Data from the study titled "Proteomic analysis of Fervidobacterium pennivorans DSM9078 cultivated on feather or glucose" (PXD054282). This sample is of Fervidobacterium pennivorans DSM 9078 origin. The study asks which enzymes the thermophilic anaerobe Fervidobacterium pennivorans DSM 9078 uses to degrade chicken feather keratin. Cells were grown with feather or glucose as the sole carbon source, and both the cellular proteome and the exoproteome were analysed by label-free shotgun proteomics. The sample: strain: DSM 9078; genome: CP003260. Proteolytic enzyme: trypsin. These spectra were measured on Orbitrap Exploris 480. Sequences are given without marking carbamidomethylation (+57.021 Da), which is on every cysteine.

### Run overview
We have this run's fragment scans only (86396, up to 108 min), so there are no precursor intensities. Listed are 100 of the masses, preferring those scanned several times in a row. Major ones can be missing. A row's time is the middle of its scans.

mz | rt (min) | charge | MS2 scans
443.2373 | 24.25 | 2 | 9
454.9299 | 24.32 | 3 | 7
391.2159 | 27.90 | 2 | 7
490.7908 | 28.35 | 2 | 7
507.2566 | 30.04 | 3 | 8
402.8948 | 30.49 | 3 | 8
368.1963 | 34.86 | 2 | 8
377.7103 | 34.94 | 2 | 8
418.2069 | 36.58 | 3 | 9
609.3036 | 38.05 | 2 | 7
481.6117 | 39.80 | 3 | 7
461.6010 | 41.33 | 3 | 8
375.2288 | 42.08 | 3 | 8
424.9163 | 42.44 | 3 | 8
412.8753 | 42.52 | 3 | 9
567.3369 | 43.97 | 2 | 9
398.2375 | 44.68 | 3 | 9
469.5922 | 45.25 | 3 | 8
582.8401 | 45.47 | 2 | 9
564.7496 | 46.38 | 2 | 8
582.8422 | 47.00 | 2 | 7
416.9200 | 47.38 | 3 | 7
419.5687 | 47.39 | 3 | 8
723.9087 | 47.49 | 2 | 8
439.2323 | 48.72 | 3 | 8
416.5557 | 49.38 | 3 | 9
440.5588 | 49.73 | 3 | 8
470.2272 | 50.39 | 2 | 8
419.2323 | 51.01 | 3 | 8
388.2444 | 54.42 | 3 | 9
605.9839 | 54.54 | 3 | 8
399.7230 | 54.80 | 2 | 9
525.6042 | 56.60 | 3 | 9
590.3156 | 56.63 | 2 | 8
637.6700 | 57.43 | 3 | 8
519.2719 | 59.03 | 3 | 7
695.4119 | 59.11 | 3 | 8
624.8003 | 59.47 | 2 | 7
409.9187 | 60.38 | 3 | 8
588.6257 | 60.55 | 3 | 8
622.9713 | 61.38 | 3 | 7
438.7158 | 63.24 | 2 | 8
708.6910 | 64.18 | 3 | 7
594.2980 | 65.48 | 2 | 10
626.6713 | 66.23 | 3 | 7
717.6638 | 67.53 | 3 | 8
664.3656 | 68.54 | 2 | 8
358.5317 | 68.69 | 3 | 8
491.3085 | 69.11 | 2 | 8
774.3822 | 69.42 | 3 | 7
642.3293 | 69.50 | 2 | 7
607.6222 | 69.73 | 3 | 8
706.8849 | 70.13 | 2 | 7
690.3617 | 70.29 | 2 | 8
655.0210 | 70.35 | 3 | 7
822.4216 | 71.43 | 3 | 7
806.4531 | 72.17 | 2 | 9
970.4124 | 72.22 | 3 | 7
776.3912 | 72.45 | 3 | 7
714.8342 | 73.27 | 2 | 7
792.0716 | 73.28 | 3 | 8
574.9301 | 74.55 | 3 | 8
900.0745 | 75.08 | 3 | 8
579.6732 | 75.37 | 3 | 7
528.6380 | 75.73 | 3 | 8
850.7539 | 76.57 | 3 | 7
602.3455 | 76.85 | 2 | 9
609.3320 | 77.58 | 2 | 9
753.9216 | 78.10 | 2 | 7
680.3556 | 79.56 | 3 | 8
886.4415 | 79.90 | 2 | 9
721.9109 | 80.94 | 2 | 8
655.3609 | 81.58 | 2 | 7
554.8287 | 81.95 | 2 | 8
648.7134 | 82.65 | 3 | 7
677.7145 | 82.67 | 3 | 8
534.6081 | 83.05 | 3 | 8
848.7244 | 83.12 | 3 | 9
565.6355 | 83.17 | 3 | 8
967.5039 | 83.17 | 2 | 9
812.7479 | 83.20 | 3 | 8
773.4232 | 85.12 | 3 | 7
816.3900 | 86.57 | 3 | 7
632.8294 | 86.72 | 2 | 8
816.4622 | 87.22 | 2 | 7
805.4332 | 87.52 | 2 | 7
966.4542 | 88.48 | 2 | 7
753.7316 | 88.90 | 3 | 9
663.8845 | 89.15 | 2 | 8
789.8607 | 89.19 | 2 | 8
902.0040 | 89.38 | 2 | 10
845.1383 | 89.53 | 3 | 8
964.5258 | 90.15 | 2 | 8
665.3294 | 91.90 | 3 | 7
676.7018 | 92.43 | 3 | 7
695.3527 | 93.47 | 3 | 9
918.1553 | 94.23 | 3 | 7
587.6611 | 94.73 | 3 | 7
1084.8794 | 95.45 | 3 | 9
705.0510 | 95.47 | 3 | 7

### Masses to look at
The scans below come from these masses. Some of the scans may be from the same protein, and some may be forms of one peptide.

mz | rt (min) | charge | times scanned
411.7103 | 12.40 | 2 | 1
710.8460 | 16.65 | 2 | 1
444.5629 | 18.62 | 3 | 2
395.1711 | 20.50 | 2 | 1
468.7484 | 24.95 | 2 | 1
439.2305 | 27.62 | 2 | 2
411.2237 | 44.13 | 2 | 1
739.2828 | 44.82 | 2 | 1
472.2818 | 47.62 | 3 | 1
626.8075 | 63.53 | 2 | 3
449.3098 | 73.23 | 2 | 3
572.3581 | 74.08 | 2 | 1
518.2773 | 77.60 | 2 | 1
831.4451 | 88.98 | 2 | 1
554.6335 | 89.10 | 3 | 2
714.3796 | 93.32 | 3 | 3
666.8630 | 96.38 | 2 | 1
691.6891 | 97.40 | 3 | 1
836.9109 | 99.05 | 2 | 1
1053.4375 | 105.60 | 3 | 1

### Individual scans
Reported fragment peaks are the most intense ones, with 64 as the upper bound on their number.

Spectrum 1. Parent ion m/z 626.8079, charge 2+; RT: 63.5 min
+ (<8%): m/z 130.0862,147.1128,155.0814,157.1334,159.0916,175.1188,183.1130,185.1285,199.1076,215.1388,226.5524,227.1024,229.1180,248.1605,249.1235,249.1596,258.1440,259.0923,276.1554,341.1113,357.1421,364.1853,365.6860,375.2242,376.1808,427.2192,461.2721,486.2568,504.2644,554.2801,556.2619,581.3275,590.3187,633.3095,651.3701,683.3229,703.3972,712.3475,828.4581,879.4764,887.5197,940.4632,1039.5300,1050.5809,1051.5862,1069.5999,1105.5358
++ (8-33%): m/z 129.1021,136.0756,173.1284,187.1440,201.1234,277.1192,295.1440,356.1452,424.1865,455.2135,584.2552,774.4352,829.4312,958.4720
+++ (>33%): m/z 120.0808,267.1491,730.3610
First choice: FFEVPEEVEK
Est. probability: 99%
Protein: Endoribonuclease YbeY (ybeY, H9UCG0)
Marked peaks: Imm-F = 120.08 | y1-H2O = 129.10 | y1-NH3 = 130.09 | y1 = 147.11 | int PE-CO = 199.11 | int EV-CO = 201.12 | int PE = 227.10 | int EV = 229.12 | int FE-CO = 249.12 | y2-H2O = 258.14 | int EE = 259.09 | a2 = 267.15 | y2 = 276.16 | int FE = 277.12 | b2 = 295.14 | int PEE = 356.15 | y6^2 = 365.69 | y3 = 375.22 | b3 = 424.19 | int EVPE = 455.21 | y4-H2O = 486.26 | y4 = 504.26 | int PEEVE = 584.26 | y5 = 633.31 | y6-H2O = 712.35 | y6 = 730.36 | y7 = 829.43 | y8-H2O = 940.46 | y8 = 958.47 | y9 = 1105.54

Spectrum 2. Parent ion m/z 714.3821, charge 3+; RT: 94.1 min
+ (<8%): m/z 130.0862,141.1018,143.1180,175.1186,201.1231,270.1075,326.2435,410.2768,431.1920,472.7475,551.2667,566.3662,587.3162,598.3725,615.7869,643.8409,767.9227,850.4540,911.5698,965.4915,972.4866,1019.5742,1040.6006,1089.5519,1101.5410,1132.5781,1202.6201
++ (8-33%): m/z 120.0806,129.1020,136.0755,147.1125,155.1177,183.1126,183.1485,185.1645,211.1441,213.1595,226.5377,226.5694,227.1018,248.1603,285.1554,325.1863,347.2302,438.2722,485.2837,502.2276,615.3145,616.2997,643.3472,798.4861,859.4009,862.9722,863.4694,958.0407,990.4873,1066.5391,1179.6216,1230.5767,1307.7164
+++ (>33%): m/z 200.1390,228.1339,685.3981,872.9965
First choice: YGGRVPDNLEELLSLPGVGR
Est. probability: 90%
Protein: Endonuclease III (nth, H9UA06)
Marked peaks: Imm-Y = 136.08 | y1 = 175.12 | y5 = 485.28 | b10^2 = 551.27 | y6 = 598.37 | b11^2 = 615.79 | y7 = 685.40 | y8 = 798.49 | b8 = 859.40 | y9 = 911.57 | b9 = 972.49 | y10 = 1040.60 | b10 = 1101.54 | b11 = 1230.58
Probably mixed in: NIGIPLNLKLTDFNEIVTK (3+, m/z 714.74): y1 = 147.11 | b2 = 228.13 | y2 = 248.16 | b3 = 285.16 | y3 = 347.23 | y8 = 965.49 | y9 = 1066.54 | y10 = 1179.62 | y11 = 1307.72

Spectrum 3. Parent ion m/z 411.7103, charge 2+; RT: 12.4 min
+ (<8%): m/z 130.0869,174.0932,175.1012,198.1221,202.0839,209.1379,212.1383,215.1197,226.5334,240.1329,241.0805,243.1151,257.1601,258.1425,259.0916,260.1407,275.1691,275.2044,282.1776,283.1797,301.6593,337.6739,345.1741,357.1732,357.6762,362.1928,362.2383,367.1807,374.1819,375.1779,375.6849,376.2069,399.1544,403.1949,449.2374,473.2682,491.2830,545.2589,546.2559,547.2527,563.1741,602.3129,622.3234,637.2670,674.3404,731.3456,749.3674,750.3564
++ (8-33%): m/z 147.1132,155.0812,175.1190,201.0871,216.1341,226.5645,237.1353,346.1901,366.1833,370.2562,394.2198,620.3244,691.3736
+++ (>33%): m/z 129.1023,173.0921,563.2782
First choice: MKNSSQK
Est. probability: 98%
Protein: Endonuclease III (nth, H9UA06)
Marked peaks: y1-H2O = 129.10 | y1-NH3 = 130.09 | y1 = 147.11 | b2-NH3 = 243.12 | y2-H2O = 257.16 | y2-NH3 = 258.14 | b2 = 260.14 | y2 = 275.17 | y6-NH3^2 = 337.67 | y3-NH3 = 345.17 | y6^2 = 346.19 | b3 = 374.18 | precursor-NH3^2 = 403.19 | y4 = 449.24 | y5-H2O = 545.26 | y5-NH3 = 546.26 | y5 = 563.28 | y6-NH3 = 674.34 | y6 = 691.37
Probably mixed in: AEEESKK (2+, m/z 410.71): b2 = 201.09 | y3 = 362.24 | y4 = 491.28 | y5 = 620.32 | y6 = 749.37

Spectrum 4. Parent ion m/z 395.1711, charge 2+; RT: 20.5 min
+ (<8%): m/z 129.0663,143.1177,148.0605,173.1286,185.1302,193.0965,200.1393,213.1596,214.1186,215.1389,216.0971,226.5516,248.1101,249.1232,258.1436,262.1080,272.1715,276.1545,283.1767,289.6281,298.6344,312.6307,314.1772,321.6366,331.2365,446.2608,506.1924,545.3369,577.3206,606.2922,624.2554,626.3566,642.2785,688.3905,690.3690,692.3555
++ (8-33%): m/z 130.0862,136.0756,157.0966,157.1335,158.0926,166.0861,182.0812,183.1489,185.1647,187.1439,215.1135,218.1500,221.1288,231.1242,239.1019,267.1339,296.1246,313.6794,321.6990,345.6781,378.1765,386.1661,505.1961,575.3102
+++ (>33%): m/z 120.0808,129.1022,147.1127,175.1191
First choice: not identified

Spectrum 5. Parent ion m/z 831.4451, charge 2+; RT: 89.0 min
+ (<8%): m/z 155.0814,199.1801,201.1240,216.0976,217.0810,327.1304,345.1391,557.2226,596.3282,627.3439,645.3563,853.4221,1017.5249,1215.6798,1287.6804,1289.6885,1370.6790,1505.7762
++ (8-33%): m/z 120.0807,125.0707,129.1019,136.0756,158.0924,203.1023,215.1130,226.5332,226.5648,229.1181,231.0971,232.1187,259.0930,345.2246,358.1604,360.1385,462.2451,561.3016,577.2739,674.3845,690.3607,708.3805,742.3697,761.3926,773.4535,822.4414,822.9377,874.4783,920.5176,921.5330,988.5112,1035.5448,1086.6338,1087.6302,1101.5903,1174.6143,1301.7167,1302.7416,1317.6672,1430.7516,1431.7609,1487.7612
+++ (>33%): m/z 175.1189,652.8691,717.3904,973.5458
First choice: IDEIRDFVLSELGR
Est. probability: 99%
Protein: DUF2179 domain-containing protein (Ferpe_0307, H9UAA5)
Marked peaks: Imm-F = 120.08 | y1-NH3 = 158.09 | y1 = 175.12 | a2 = 201.12 | y2-NH3 = 215.11 | int SE = 217.08 | b2 = 229.12 | y3 = 345.22 | b3 = 358.16 | y5 = 561.30 | y10^2 = 596.33 | b5 = 627.34 | y11^2 = 652.87 | y6 = 674.38 | y12-H2O^2 = 708.38 | y12^2 = 717.39 | b6 = 742.37 | y7 = 773.45 | precursor-H2O^2 = 822.44 | precursor-NH3^2 = 822.94 | y8 = 920.52 | b8 = 988.51 | y9-H2O = 1017.52 | y9 = 1035.54 | b9 = 1101.59 | y10-NH3 = 1174.61 | b11 = 1317.67 | b12 = 1430.75 | b12 13C = 1431.76 | b13 = 1487.76
Probably mixed in: TEESQIVLAIDWTR (2+, m/z 830.93): b2 = 231.10 | b3 = 360.14 | y3 = 462.25 | y4 = 577.27 | y5 = 690.36 | y6 = 761.39 | y7 = 874.48 | y8 = 973.55 | y9 = 1086.63 | y11 = 1301.72

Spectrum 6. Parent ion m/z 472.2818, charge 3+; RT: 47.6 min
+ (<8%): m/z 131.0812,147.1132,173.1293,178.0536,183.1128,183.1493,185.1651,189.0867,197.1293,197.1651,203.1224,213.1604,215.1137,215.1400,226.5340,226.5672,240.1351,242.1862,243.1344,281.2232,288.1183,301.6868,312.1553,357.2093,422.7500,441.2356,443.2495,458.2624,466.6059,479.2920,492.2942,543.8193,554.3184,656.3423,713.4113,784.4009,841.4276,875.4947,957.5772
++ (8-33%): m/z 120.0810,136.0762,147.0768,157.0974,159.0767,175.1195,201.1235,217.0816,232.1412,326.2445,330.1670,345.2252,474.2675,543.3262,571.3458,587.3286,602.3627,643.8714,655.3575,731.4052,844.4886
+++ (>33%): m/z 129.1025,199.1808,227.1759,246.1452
First choice: KLSEIIEKEIGR
Est. probability: 99%
Protein: Endoribonuclease YbeY (ybeY, H9UCG0)
Marked peaks: y1 = 175.12 | y2-NH3 = 215.11 | y2 = 232.14 | b2 = 242.19 | y5^2 = 301.69 | int LSE-H2O = 312.16 | int LSE = 330.17 | y3 = 345.23 | y7^2 = 422.75 | b4-NH3 = 441.24 | int LSEI = 443.25 | b4 = 458.26 | precursor-NH3^3 = 466.61 | y4 = 474.27 | y8^2 = 479.29 | y9^2 = 543.82 | b5-NH3 = 554.32 | b5 = 571.35 | y10^2 = 587.33 | y5 = 602.36 | y11^2 = 643.87 | y6 = 731.41 | y7 = 844.49 | y8 = 957.58

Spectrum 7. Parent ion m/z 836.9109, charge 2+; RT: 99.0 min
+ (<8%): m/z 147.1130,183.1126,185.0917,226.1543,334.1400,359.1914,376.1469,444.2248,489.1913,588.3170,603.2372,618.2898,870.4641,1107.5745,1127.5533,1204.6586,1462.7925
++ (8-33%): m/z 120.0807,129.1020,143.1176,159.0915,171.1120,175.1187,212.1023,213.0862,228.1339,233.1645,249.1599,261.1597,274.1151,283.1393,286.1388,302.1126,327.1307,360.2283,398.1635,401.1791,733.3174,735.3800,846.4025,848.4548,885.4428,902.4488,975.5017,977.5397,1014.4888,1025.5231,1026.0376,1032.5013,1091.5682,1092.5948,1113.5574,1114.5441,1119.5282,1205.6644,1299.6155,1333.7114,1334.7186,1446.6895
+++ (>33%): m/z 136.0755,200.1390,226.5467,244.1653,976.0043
First choice: no peptide assigned

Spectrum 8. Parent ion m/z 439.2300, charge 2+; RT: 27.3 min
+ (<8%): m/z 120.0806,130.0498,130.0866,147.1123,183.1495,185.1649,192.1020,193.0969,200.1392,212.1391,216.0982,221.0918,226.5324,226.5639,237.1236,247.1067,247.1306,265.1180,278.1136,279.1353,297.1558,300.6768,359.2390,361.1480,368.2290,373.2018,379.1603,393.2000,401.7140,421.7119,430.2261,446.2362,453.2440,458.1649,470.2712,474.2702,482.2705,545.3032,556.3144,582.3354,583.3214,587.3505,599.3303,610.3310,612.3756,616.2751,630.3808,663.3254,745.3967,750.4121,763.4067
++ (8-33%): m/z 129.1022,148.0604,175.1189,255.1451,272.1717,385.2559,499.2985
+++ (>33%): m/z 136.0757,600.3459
First choice: GGYTNLPR
Est. probability: 99%
Protein: DUF2179 domain-containing protein (Ferpe_0307, H9UAA5)
Marked peaks: Imm-Y = 136.08 | y1 = 175.12 | int GY-CO = 193.10 | int TN = 216.10 | int GY = 221.09 | int YT-CO = 237.12 | int YT-H2O = 247.11 | y2-NH3 = 255.15 | int YT = 265.12 | y2 = 272.17 | b3 = 278.11 | y5^2 = 300.68 | b4-H2O = 361.15 | y3-NH3 = 368.23 | y6-H2O^2 = 373.20 | b4 = 379.16 | y3 = 385.26 | y7-H2O^2 = 401.71 | precursor-H2O^2 = 430.23 | y4-NH3 = 482.27 | y4 = 499.30 | y5-H2O = 582.34 | y5-NH3 = 583.32 | y5 = 600.35 | y6-H2O = 745.40 | y6 = 763.41
Probably mixed in: KYLDIAR (2+, m/z 439.76): y3 = 359.24 | y4 = 474.27 | y5 = 587.35 | y6 = 750.41

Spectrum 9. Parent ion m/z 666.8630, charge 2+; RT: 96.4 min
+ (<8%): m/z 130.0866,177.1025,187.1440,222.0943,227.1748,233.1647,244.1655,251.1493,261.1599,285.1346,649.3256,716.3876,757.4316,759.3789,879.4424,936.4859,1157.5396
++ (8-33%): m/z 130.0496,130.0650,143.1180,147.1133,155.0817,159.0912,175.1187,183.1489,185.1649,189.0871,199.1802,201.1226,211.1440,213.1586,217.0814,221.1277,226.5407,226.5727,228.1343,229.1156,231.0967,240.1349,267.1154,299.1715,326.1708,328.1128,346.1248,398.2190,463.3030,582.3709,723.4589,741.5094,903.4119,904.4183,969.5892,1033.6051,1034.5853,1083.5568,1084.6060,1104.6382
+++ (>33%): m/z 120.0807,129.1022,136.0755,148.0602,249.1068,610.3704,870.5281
First choice: VLIHFIFVDTE
Est. probability: 99%
Protein: Endoribonuclease YbeY (ybeY, H9UCG0)
Marked peaks: Imm-F = 120.08 | y1-H2O = 130.05 | y1 = 148.06 | a2 = 185.16 | b2 = 213.16 | y2-H2O = 231.10 | y2 = 249.11 | y3-H2O = 346.12 | int IHF = 398.22 | b4 = 463.30 | b5 = 610.37 | b6 = 723.46 | b7 = 870.53 | b8 = 969.59 | b9 = 1084.61

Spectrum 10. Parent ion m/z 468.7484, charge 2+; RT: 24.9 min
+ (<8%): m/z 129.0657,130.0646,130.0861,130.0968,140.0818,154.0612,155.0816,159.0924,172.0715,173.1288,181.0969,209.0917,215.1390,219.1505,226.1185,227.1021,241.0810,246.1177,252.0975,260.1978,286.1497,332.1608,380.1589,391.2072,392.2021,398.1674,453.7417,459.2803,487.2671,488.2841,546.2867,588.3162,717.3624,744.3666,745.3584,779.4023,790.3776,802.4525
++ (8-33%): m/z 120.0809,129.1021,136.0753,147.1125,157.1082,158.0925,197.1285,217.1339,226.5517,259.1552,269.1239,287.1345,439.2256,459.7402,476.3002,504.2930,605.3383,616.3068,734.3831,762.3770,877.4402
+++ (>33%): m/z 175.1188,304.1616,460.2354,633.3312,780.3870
First choice: not identified

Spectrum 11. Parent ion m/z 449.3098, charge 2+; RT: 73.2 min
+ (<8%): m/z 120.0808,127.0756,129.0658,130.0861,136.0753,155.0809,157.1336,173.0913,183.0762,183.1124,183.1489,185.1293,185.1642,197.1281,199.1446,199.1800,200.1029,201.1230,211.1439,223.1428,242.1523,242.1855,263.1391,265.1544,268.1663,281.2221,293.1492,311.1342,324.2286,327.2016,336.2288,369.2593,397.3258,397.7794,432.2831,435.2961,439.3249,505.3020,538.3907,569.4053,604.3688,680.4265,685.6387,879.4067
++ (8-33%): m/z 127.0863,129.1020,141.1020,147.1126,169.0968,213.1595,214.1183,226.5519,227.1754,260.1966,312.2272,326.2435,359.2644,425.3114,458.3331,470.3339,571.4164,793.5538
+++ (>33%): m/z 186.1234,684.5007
First choice: NVLLVVLK
Est. probability: 99%
Protein: DUF2179 domain-containing protein (Ferpe_0307, H9UAA5)
Marked peaks: y1-H2O = 129.10 | y1-NH3 = 130.09 | y1 = 147.11 | int VL-CO = 185.16 | a2 = 186.12 | int VV = 199.14 | int LL-CO = 199.18 | int VL = 213.16 | b2 = 214.12 | int LL = 227.18 | y2-H2O = 242.19 | y2 = 260.20 | int LVV = 312.23 | int VLL = 326.24 | b3 = 327.20 | y3 = 359.26 | int VLLV = 425.31 | y4 = 458.33 | y5 = 571.42 | y6 = 684.50

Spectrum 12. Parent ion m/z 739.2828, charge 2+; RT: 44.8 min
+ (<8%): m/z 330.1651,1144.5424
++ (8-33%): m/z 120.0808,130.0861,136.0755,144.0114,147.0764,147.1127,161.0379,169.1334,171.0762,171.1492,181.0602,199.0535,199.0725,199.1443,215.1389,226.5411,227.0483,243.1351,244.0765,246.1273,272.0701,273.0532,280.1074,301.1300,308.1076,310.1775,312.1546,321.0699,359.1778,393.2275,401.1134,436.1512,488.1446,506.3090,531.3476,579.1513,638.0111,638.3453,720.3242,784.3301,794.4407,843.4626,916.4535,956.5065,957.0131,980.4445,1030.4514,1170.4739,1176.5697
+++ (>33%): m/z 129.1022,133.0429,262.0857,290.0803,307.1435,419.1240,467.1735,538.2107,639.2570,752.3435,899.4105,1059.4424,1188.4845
First choice: CEECFLTACCK
Est. probability: 99%
Protein: Endonuclease III (nth, H9UA06)
Marked peaks: Imm-F = 120.08 | y1-H2O = 129.10 | y1-NH3 = 130.09 | a1 = 133.04 | y1 = 147.11 | int LT = 215.14 | a2 = 262.09 | b2-H2O = 272.07 | b2 = 290.08 | y2 = 307.14 | int CF = 308.11 | int CC = 321.07 | b3-H2O = 401.11 | b3 = 419.12 | y3 = 467.17 | y4 = 538.21 | b4 = 579.15 | y5 = 639.26 | y6 = 752.34 | y7 = 899.41 | y8 = 1059.44 | y9-H2O = 1170.47 | y9 = 1188.48

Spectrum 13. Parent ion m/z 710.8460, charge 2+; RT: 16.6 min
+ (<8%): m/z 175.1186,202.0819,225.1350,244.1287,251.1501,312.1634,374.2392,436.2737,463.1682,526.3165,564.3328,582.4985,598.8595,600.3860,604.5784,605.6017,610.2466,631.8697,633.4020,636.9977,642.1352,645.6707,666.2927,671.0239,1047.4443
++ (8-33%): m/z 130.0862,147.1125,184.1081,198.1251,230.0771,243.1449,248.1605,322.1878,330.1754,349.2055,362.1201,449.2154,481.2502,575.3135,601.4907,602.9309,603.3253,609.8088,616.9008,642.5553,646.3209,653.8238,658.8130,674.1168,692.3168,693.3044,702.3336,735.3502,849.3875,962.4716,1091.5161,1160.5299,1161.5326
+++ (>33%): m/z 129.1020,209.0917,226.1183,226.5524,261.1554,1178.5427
First choice: NKSELNCSNINK
Est. probability: 99%
Protein: Endonuclease III (nth, H9UA06)
Marked peaks: y1-H2O = 129.10 | y1-NH3 = 130.09 | y1 = 147.11 | b2-H2O = 225.14 | b2-NH3 = 226.12 | b2 = 243.14 | y2-NH3 = 244.13 | y2 = 261.16 | b3-H2O = 312.16 | b3 = 330.18 | y3 = 374.24 | y5 = 575.31 | y11^2 = 653.82 | precursor-NH3^2 = 702.33 | y6 = 735.35 | y7 = 849.39 | y8 = 962.47 | b9 = 1047.44 | y9 = 1091.52 | b10 = 1160.53 | b10 13C = 1161.53 | y10 = 1178.54

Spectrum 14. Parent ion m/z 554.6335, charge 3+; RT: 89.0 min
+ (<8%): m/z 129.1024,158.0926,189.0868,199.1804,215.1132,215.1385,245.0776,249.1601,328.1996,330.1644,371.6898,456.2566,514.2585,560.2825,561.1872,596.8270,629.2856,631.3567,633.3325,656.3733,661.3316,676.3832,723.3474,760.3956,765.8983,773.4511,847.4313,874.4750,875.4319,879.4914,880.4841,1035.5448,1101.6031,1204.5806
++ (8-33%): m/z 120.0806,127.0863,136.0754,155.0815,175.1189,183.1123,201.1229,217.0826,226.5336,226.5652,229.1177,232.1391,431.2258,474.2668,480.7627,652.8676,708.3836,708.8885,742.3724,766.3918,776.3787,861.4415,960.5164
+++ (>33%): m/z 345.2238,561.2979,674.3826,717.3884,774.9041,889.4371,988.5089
Same neutral mass as scan 5, in a different charge state and at about the same time. The peaks in common include that scan's y1, y3, y5, y6, y7, y9, y11^2 and y12^2.
First choice: IDEIRDFVLSELGR
Est. probability: 99%
Protein: DUF2179 domain-containing protein (Ferpe_0307, H9UAA5)
Marked peaks: Imm-F = 120.08 | y1-NH3 = 158.09 | y1 = 175.12 | int SE-CO = 189.09 | a2 = 201.12 | y2-NH3 = 215.11 | int SE = 217.08 | b2 = 229.12 | y2 = 232.14 | int DE = 245.08 | y3-NH3 = 328.20 | a3 = 330.16 | y3 = 345.22 | b6^2 = 371.69 | y4-H2O = 456.26 | y4 = 474.27 | int DEIR = 514.26 | y5 = 561.30 | y11^2 = 652.87 | y6-H2O = 656.37 | y6 = 674.38 | y12-H2O^2 = 708.38 | y12-H2O^2 13C = 708.89 | y12^2 = 717.39 | b6 = 742.37 | y13-H2O^2 = 765.90 | y13-NH3^2 = 766.39 | y7 = 773.45 | y13^2 = 774.90 | a7 = 861.44 | b7 = 889.44 | a8 = 960.52 | b8 = 988.51 | y9 = 1035.54 | b9 = 1101.60

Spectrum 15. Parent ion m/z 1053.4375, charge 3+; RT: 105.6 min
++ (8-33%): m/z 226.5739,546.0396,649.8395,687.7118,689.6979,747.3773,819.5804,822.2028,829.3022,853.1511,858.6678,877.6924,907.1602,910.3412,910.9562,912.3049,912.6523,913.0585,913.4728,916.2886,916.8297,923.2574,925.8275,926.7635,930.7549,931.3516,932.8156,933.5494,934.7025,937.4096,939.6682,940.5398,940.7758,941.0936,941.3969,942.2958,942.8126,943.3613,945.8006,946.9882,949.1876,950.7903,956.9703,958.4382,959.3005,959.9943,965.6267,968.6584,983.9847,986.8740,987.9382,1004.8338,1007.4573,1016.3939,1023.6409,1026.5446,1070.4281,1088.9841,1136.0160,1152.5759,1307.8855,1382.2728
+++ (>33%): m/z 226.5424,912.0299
First choice: not identified

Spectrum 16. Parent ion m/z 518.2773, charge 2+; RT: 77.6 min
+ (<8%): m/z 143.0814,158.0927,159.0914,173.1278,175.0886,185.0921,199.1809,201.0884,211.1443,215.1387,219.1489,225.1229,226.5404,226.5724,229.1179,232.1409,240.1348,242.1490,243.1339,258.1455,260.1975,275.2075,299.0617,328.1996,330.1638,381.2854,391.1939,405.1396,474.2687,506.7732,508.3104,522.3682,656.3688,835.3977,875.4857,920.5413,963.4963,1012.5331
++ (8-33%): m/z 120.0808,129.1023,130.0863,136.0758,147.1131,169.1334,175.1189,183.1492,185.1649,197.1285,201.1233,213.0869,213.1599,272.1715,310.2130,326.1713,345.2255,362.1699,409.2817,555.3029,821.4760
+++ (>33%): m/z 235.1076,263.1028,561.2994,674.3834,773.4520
Against scan 5, this peptide measures about 626.34 Da lighter. Recurring here: that scan's y1, y3, y5, y6 and y7. Moved by the same mass: scan 5's b8 to 362.17 (b3 here).
First choice: DFVLSELGR
Est. probability: 99%
Protein: DUF2179 domain-containing protein (Ferpe_0307, H9UAA5)
Marked peaks: Imm-F = 120.08 | y1-NH3 = 158.09 | int LS-CO = 173.13 | y1 = 175.12 | int VL-CO = 185.16 | int LS = 201.12 | int VL = 213.16 | int EL-CO = 215.14 | int EL-H2O = 225.12 | y2 = 232.14 | a2 = 235.11 | int EL = 243.13 | b2 = 263.10 | y3-NH3 = 328.20 | int LSE = 330.16 | y3 = 345.23 | b3 = 362.17 | y4 = 474.27 | y5 = 561.30 | y6-H2O = 656.37 | y6 = 674.38 | y7 = 773.45

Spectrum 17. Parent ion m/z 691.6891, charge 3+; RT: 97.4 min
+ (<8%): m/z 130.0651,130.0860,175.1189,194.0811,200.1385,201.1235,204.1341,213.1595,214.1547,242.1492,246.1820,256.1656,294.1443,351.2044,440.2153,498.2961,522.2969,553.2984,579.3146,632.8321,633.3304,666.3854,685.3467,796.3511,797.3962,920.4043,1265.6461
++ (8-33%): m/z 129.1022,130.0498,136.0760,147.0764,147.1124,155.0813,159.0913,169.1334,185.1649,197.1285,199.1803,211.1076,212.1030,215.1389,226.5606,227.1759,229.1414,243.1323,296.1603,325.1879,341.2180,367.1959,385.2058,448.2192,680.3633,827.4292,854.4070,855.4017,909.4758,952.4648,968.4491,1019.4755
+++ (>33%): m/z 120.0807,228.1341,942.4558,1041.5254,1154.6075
First choice: ILDPNLWGPVNGSMVEFGK
Est. probability: 99%
Protein: Endonuclease III (nth, H9UA06)
Marked peaks: Imm-F = 120.08 | y1-H2O = 129.10 | y1-NH3 = 130.09 | y1 = 147.11 | Imm-W = 159.09 | a2 = 199.18 | y2 = 204.13 | b2 = 227.18 | int PNL = 325.19 | y3 = 351.20 | int LDPN = 440.22 | b5 = 553.30 | y5 = 579.31 | b6 = 666.39 | y7 = 797.40 | y8 = 854.41 | b8 = 909.48 | y9 = 968.45
Probably mixed in: VQLVDFGTFEVK (2+, m/z 691.37): b2 = 228.13 | y2 = 246.18 | b3 = 341.22 | y6 = 680.36 | y7 = 827.43 | y8 = 942.46 | y9 = 1041.53 | y10 = 1154.61

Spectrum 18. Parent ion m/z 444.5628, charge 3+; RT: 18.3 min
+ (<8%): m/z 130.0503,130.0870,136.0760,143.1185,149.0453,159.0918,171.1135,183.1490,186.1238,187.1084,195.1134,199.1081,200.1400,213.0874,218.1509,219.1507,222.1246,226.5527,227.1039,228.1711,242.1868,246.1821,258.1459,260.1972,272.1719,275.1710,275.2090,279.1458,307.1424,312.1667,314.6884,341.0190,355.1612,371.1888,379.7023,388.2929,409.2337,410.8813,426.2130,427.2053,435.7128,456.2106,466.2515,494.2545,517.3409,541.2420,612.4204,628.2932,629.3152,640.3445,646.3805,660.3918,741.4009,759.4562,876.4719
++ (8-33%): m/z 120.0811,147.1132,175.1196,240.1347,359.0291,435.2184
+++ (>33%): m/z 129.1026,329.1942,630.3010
First choice: TPEQTEEELKK
Est. probability: 90%
Protein: Endonuclease III (nth, H9UA06)
Marked peaks: y1-H2O = 129.10 | y1-NH3 = 130.09 | y1 = 147.11 | a2 = 171.11 | b2 = 199.11 | y2 = 275.21 | y5-H2O^2 = 314.69 | y6-NH3^2 = 379.70 | y3 = 388.29 | y10^3 = 410.88 | b4 = 456.21 | y8-NH3^2 = 494.25 | y4 = 517.34 | y5 = 646.38 | y7 = 876.47

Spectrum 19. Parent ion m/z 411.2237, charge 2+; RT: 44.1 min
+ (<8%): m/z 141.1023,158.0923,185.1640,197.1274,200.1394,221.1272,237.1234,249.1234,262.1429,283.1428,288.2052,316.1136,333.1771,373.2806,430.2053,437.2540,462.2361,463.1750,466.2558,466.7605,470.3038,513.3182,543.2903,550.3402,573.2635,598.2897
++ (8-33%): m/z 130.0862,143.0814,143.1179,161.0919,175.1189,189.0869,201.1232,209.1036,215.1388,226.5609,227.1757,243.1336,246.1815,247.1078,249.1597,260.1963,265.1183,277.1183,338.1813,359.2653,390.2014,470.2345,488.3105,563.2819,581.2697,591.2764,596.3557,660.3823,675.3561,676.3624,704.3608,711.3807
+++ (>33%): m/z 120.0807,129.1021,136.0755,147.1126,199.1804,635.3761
First choice: EGFKEIV
Est. probability: 80%
Other possibilities: none of these (20%)
Protein: DUF2179 domain-containing protein (Ferpe_0307, H9UAA5), if the peptide is right
Marked peaks: Imm-F = 120.08 | b4 = 462.24 | y4 = 488.31 | a5 = 563.28 | b5-H2O = 573.26 | b5 = 591.28 | y5 = 635.38 | a6 = 676.36 | b6 = 704.36

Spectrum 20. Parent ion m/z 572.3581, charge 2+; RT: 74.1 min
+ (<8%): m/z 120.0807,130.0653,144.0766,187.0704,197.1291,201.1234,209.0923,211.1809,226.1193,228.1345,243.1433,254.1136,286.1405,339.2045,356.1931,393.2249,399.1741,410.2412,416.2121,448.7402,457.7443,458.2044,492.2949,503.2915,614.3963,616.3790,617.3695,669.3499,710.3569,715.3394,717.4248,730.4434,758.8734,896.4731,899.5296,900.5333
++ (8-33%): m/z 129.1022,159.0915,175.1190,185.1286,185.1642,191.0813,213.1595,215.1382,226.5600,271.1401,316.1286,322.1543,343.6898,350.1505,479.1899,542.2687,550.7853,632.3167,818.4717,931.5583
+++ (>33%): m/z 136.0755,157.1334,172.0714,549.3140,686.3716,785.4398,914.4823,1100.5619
First choice: VLITTILSQR
Est. probability: 90%
Protein: Endonuclease III (nth, H9UA06)
Marked peaks: y1 = 175.12 | a2 = 185.16 | b2 = 213.16 | y4 = 503.29 | y5 = 616.38 | y6 = 717.42 | y7 = 818.47 | y8 = 931.56
Probably mixed in: ALNGVYWEVHGGFLR (3+, m/z 573.30): b2 = 185.13 | b4 = 356.19 | y4 = 492.29 | y5 = 549.31 | y6 = 686.37 | y7 = 785.44 | y8 = 914.48 | y9 = 1100.56

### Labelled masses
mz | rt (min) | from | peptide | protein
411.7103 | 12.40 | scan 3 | MKNSSQK | nth
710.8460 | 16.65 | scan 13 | NKSELNCSNINK | nth
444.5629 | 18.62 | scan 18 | TPEQTEEELKK | nth
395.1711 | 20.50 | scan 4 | unknown | -
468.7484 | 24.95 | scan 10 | unknown | -
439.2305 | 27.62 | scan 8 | GGYTNLPR | DUF2179 domain-containing protein (H9UAA5)
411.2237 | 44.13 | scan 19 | EGFKEIV (uncertain) | DUF2179 domain-containing protein (H9UAA5), if the peptide is right
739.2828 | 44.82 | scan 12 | CEECFLTACCK | nth
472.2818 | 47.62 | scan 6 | KLSEIIEKEIGR | ybeY
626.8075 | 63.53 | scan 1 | FFEVPEEVEK | ybeY
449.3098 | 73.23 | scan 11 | NVLLVVLK | DUF2179 domain-containing protein (H9UAA5)
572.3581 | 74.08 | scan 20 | VLITTILSQR | nth
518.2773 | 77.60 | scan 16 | DFVLSELGR | DUF2179 domain-containing protein (H9UAA5)
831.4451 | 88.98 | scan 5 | IDEIRDFVLSELGR | DUF2179 domain-containing protein (H9UAA5)
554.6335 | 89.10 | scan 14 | IDEIRDFVLSELGR | DUF2179 domain-containing protein (H9UAA5)
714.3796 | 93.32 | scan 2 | YGGRVPDNLEELLSLPGVGR | nth
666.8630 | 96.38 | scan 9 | VLIHFIFVDTE | ybeY
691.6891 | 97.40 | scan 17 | ILDPNLWGPVNGSMVEFGK | nth
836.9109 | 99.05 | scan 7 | unknown | -
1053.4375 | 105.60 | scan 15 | unknown | -

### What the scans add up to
- Scans 1, 6 and 9: 3 peptides of Endoribonuclease YbeY (ybeY, H9UCG0). These scans cover residues 7-16 and 24-46 of its 156 residues.
- Scans 2, 3, 12, 13, 17, 18 and 20: 7 peptides of Endonuclease III (nth, H9UA06). These scans cover residues 1-7, 10-21, 42-51, 110-129, 165-194 and 204-214 of its 220 residues.
- Scans 5, 8, 11, 14 and 16: 4 peptides of DUF2179 domain-containing protein (Ferpe_0307, H9UAA5). These scans cover residues 213-226 and 235-250 of its 287 residues. Scan 19 may belong here too.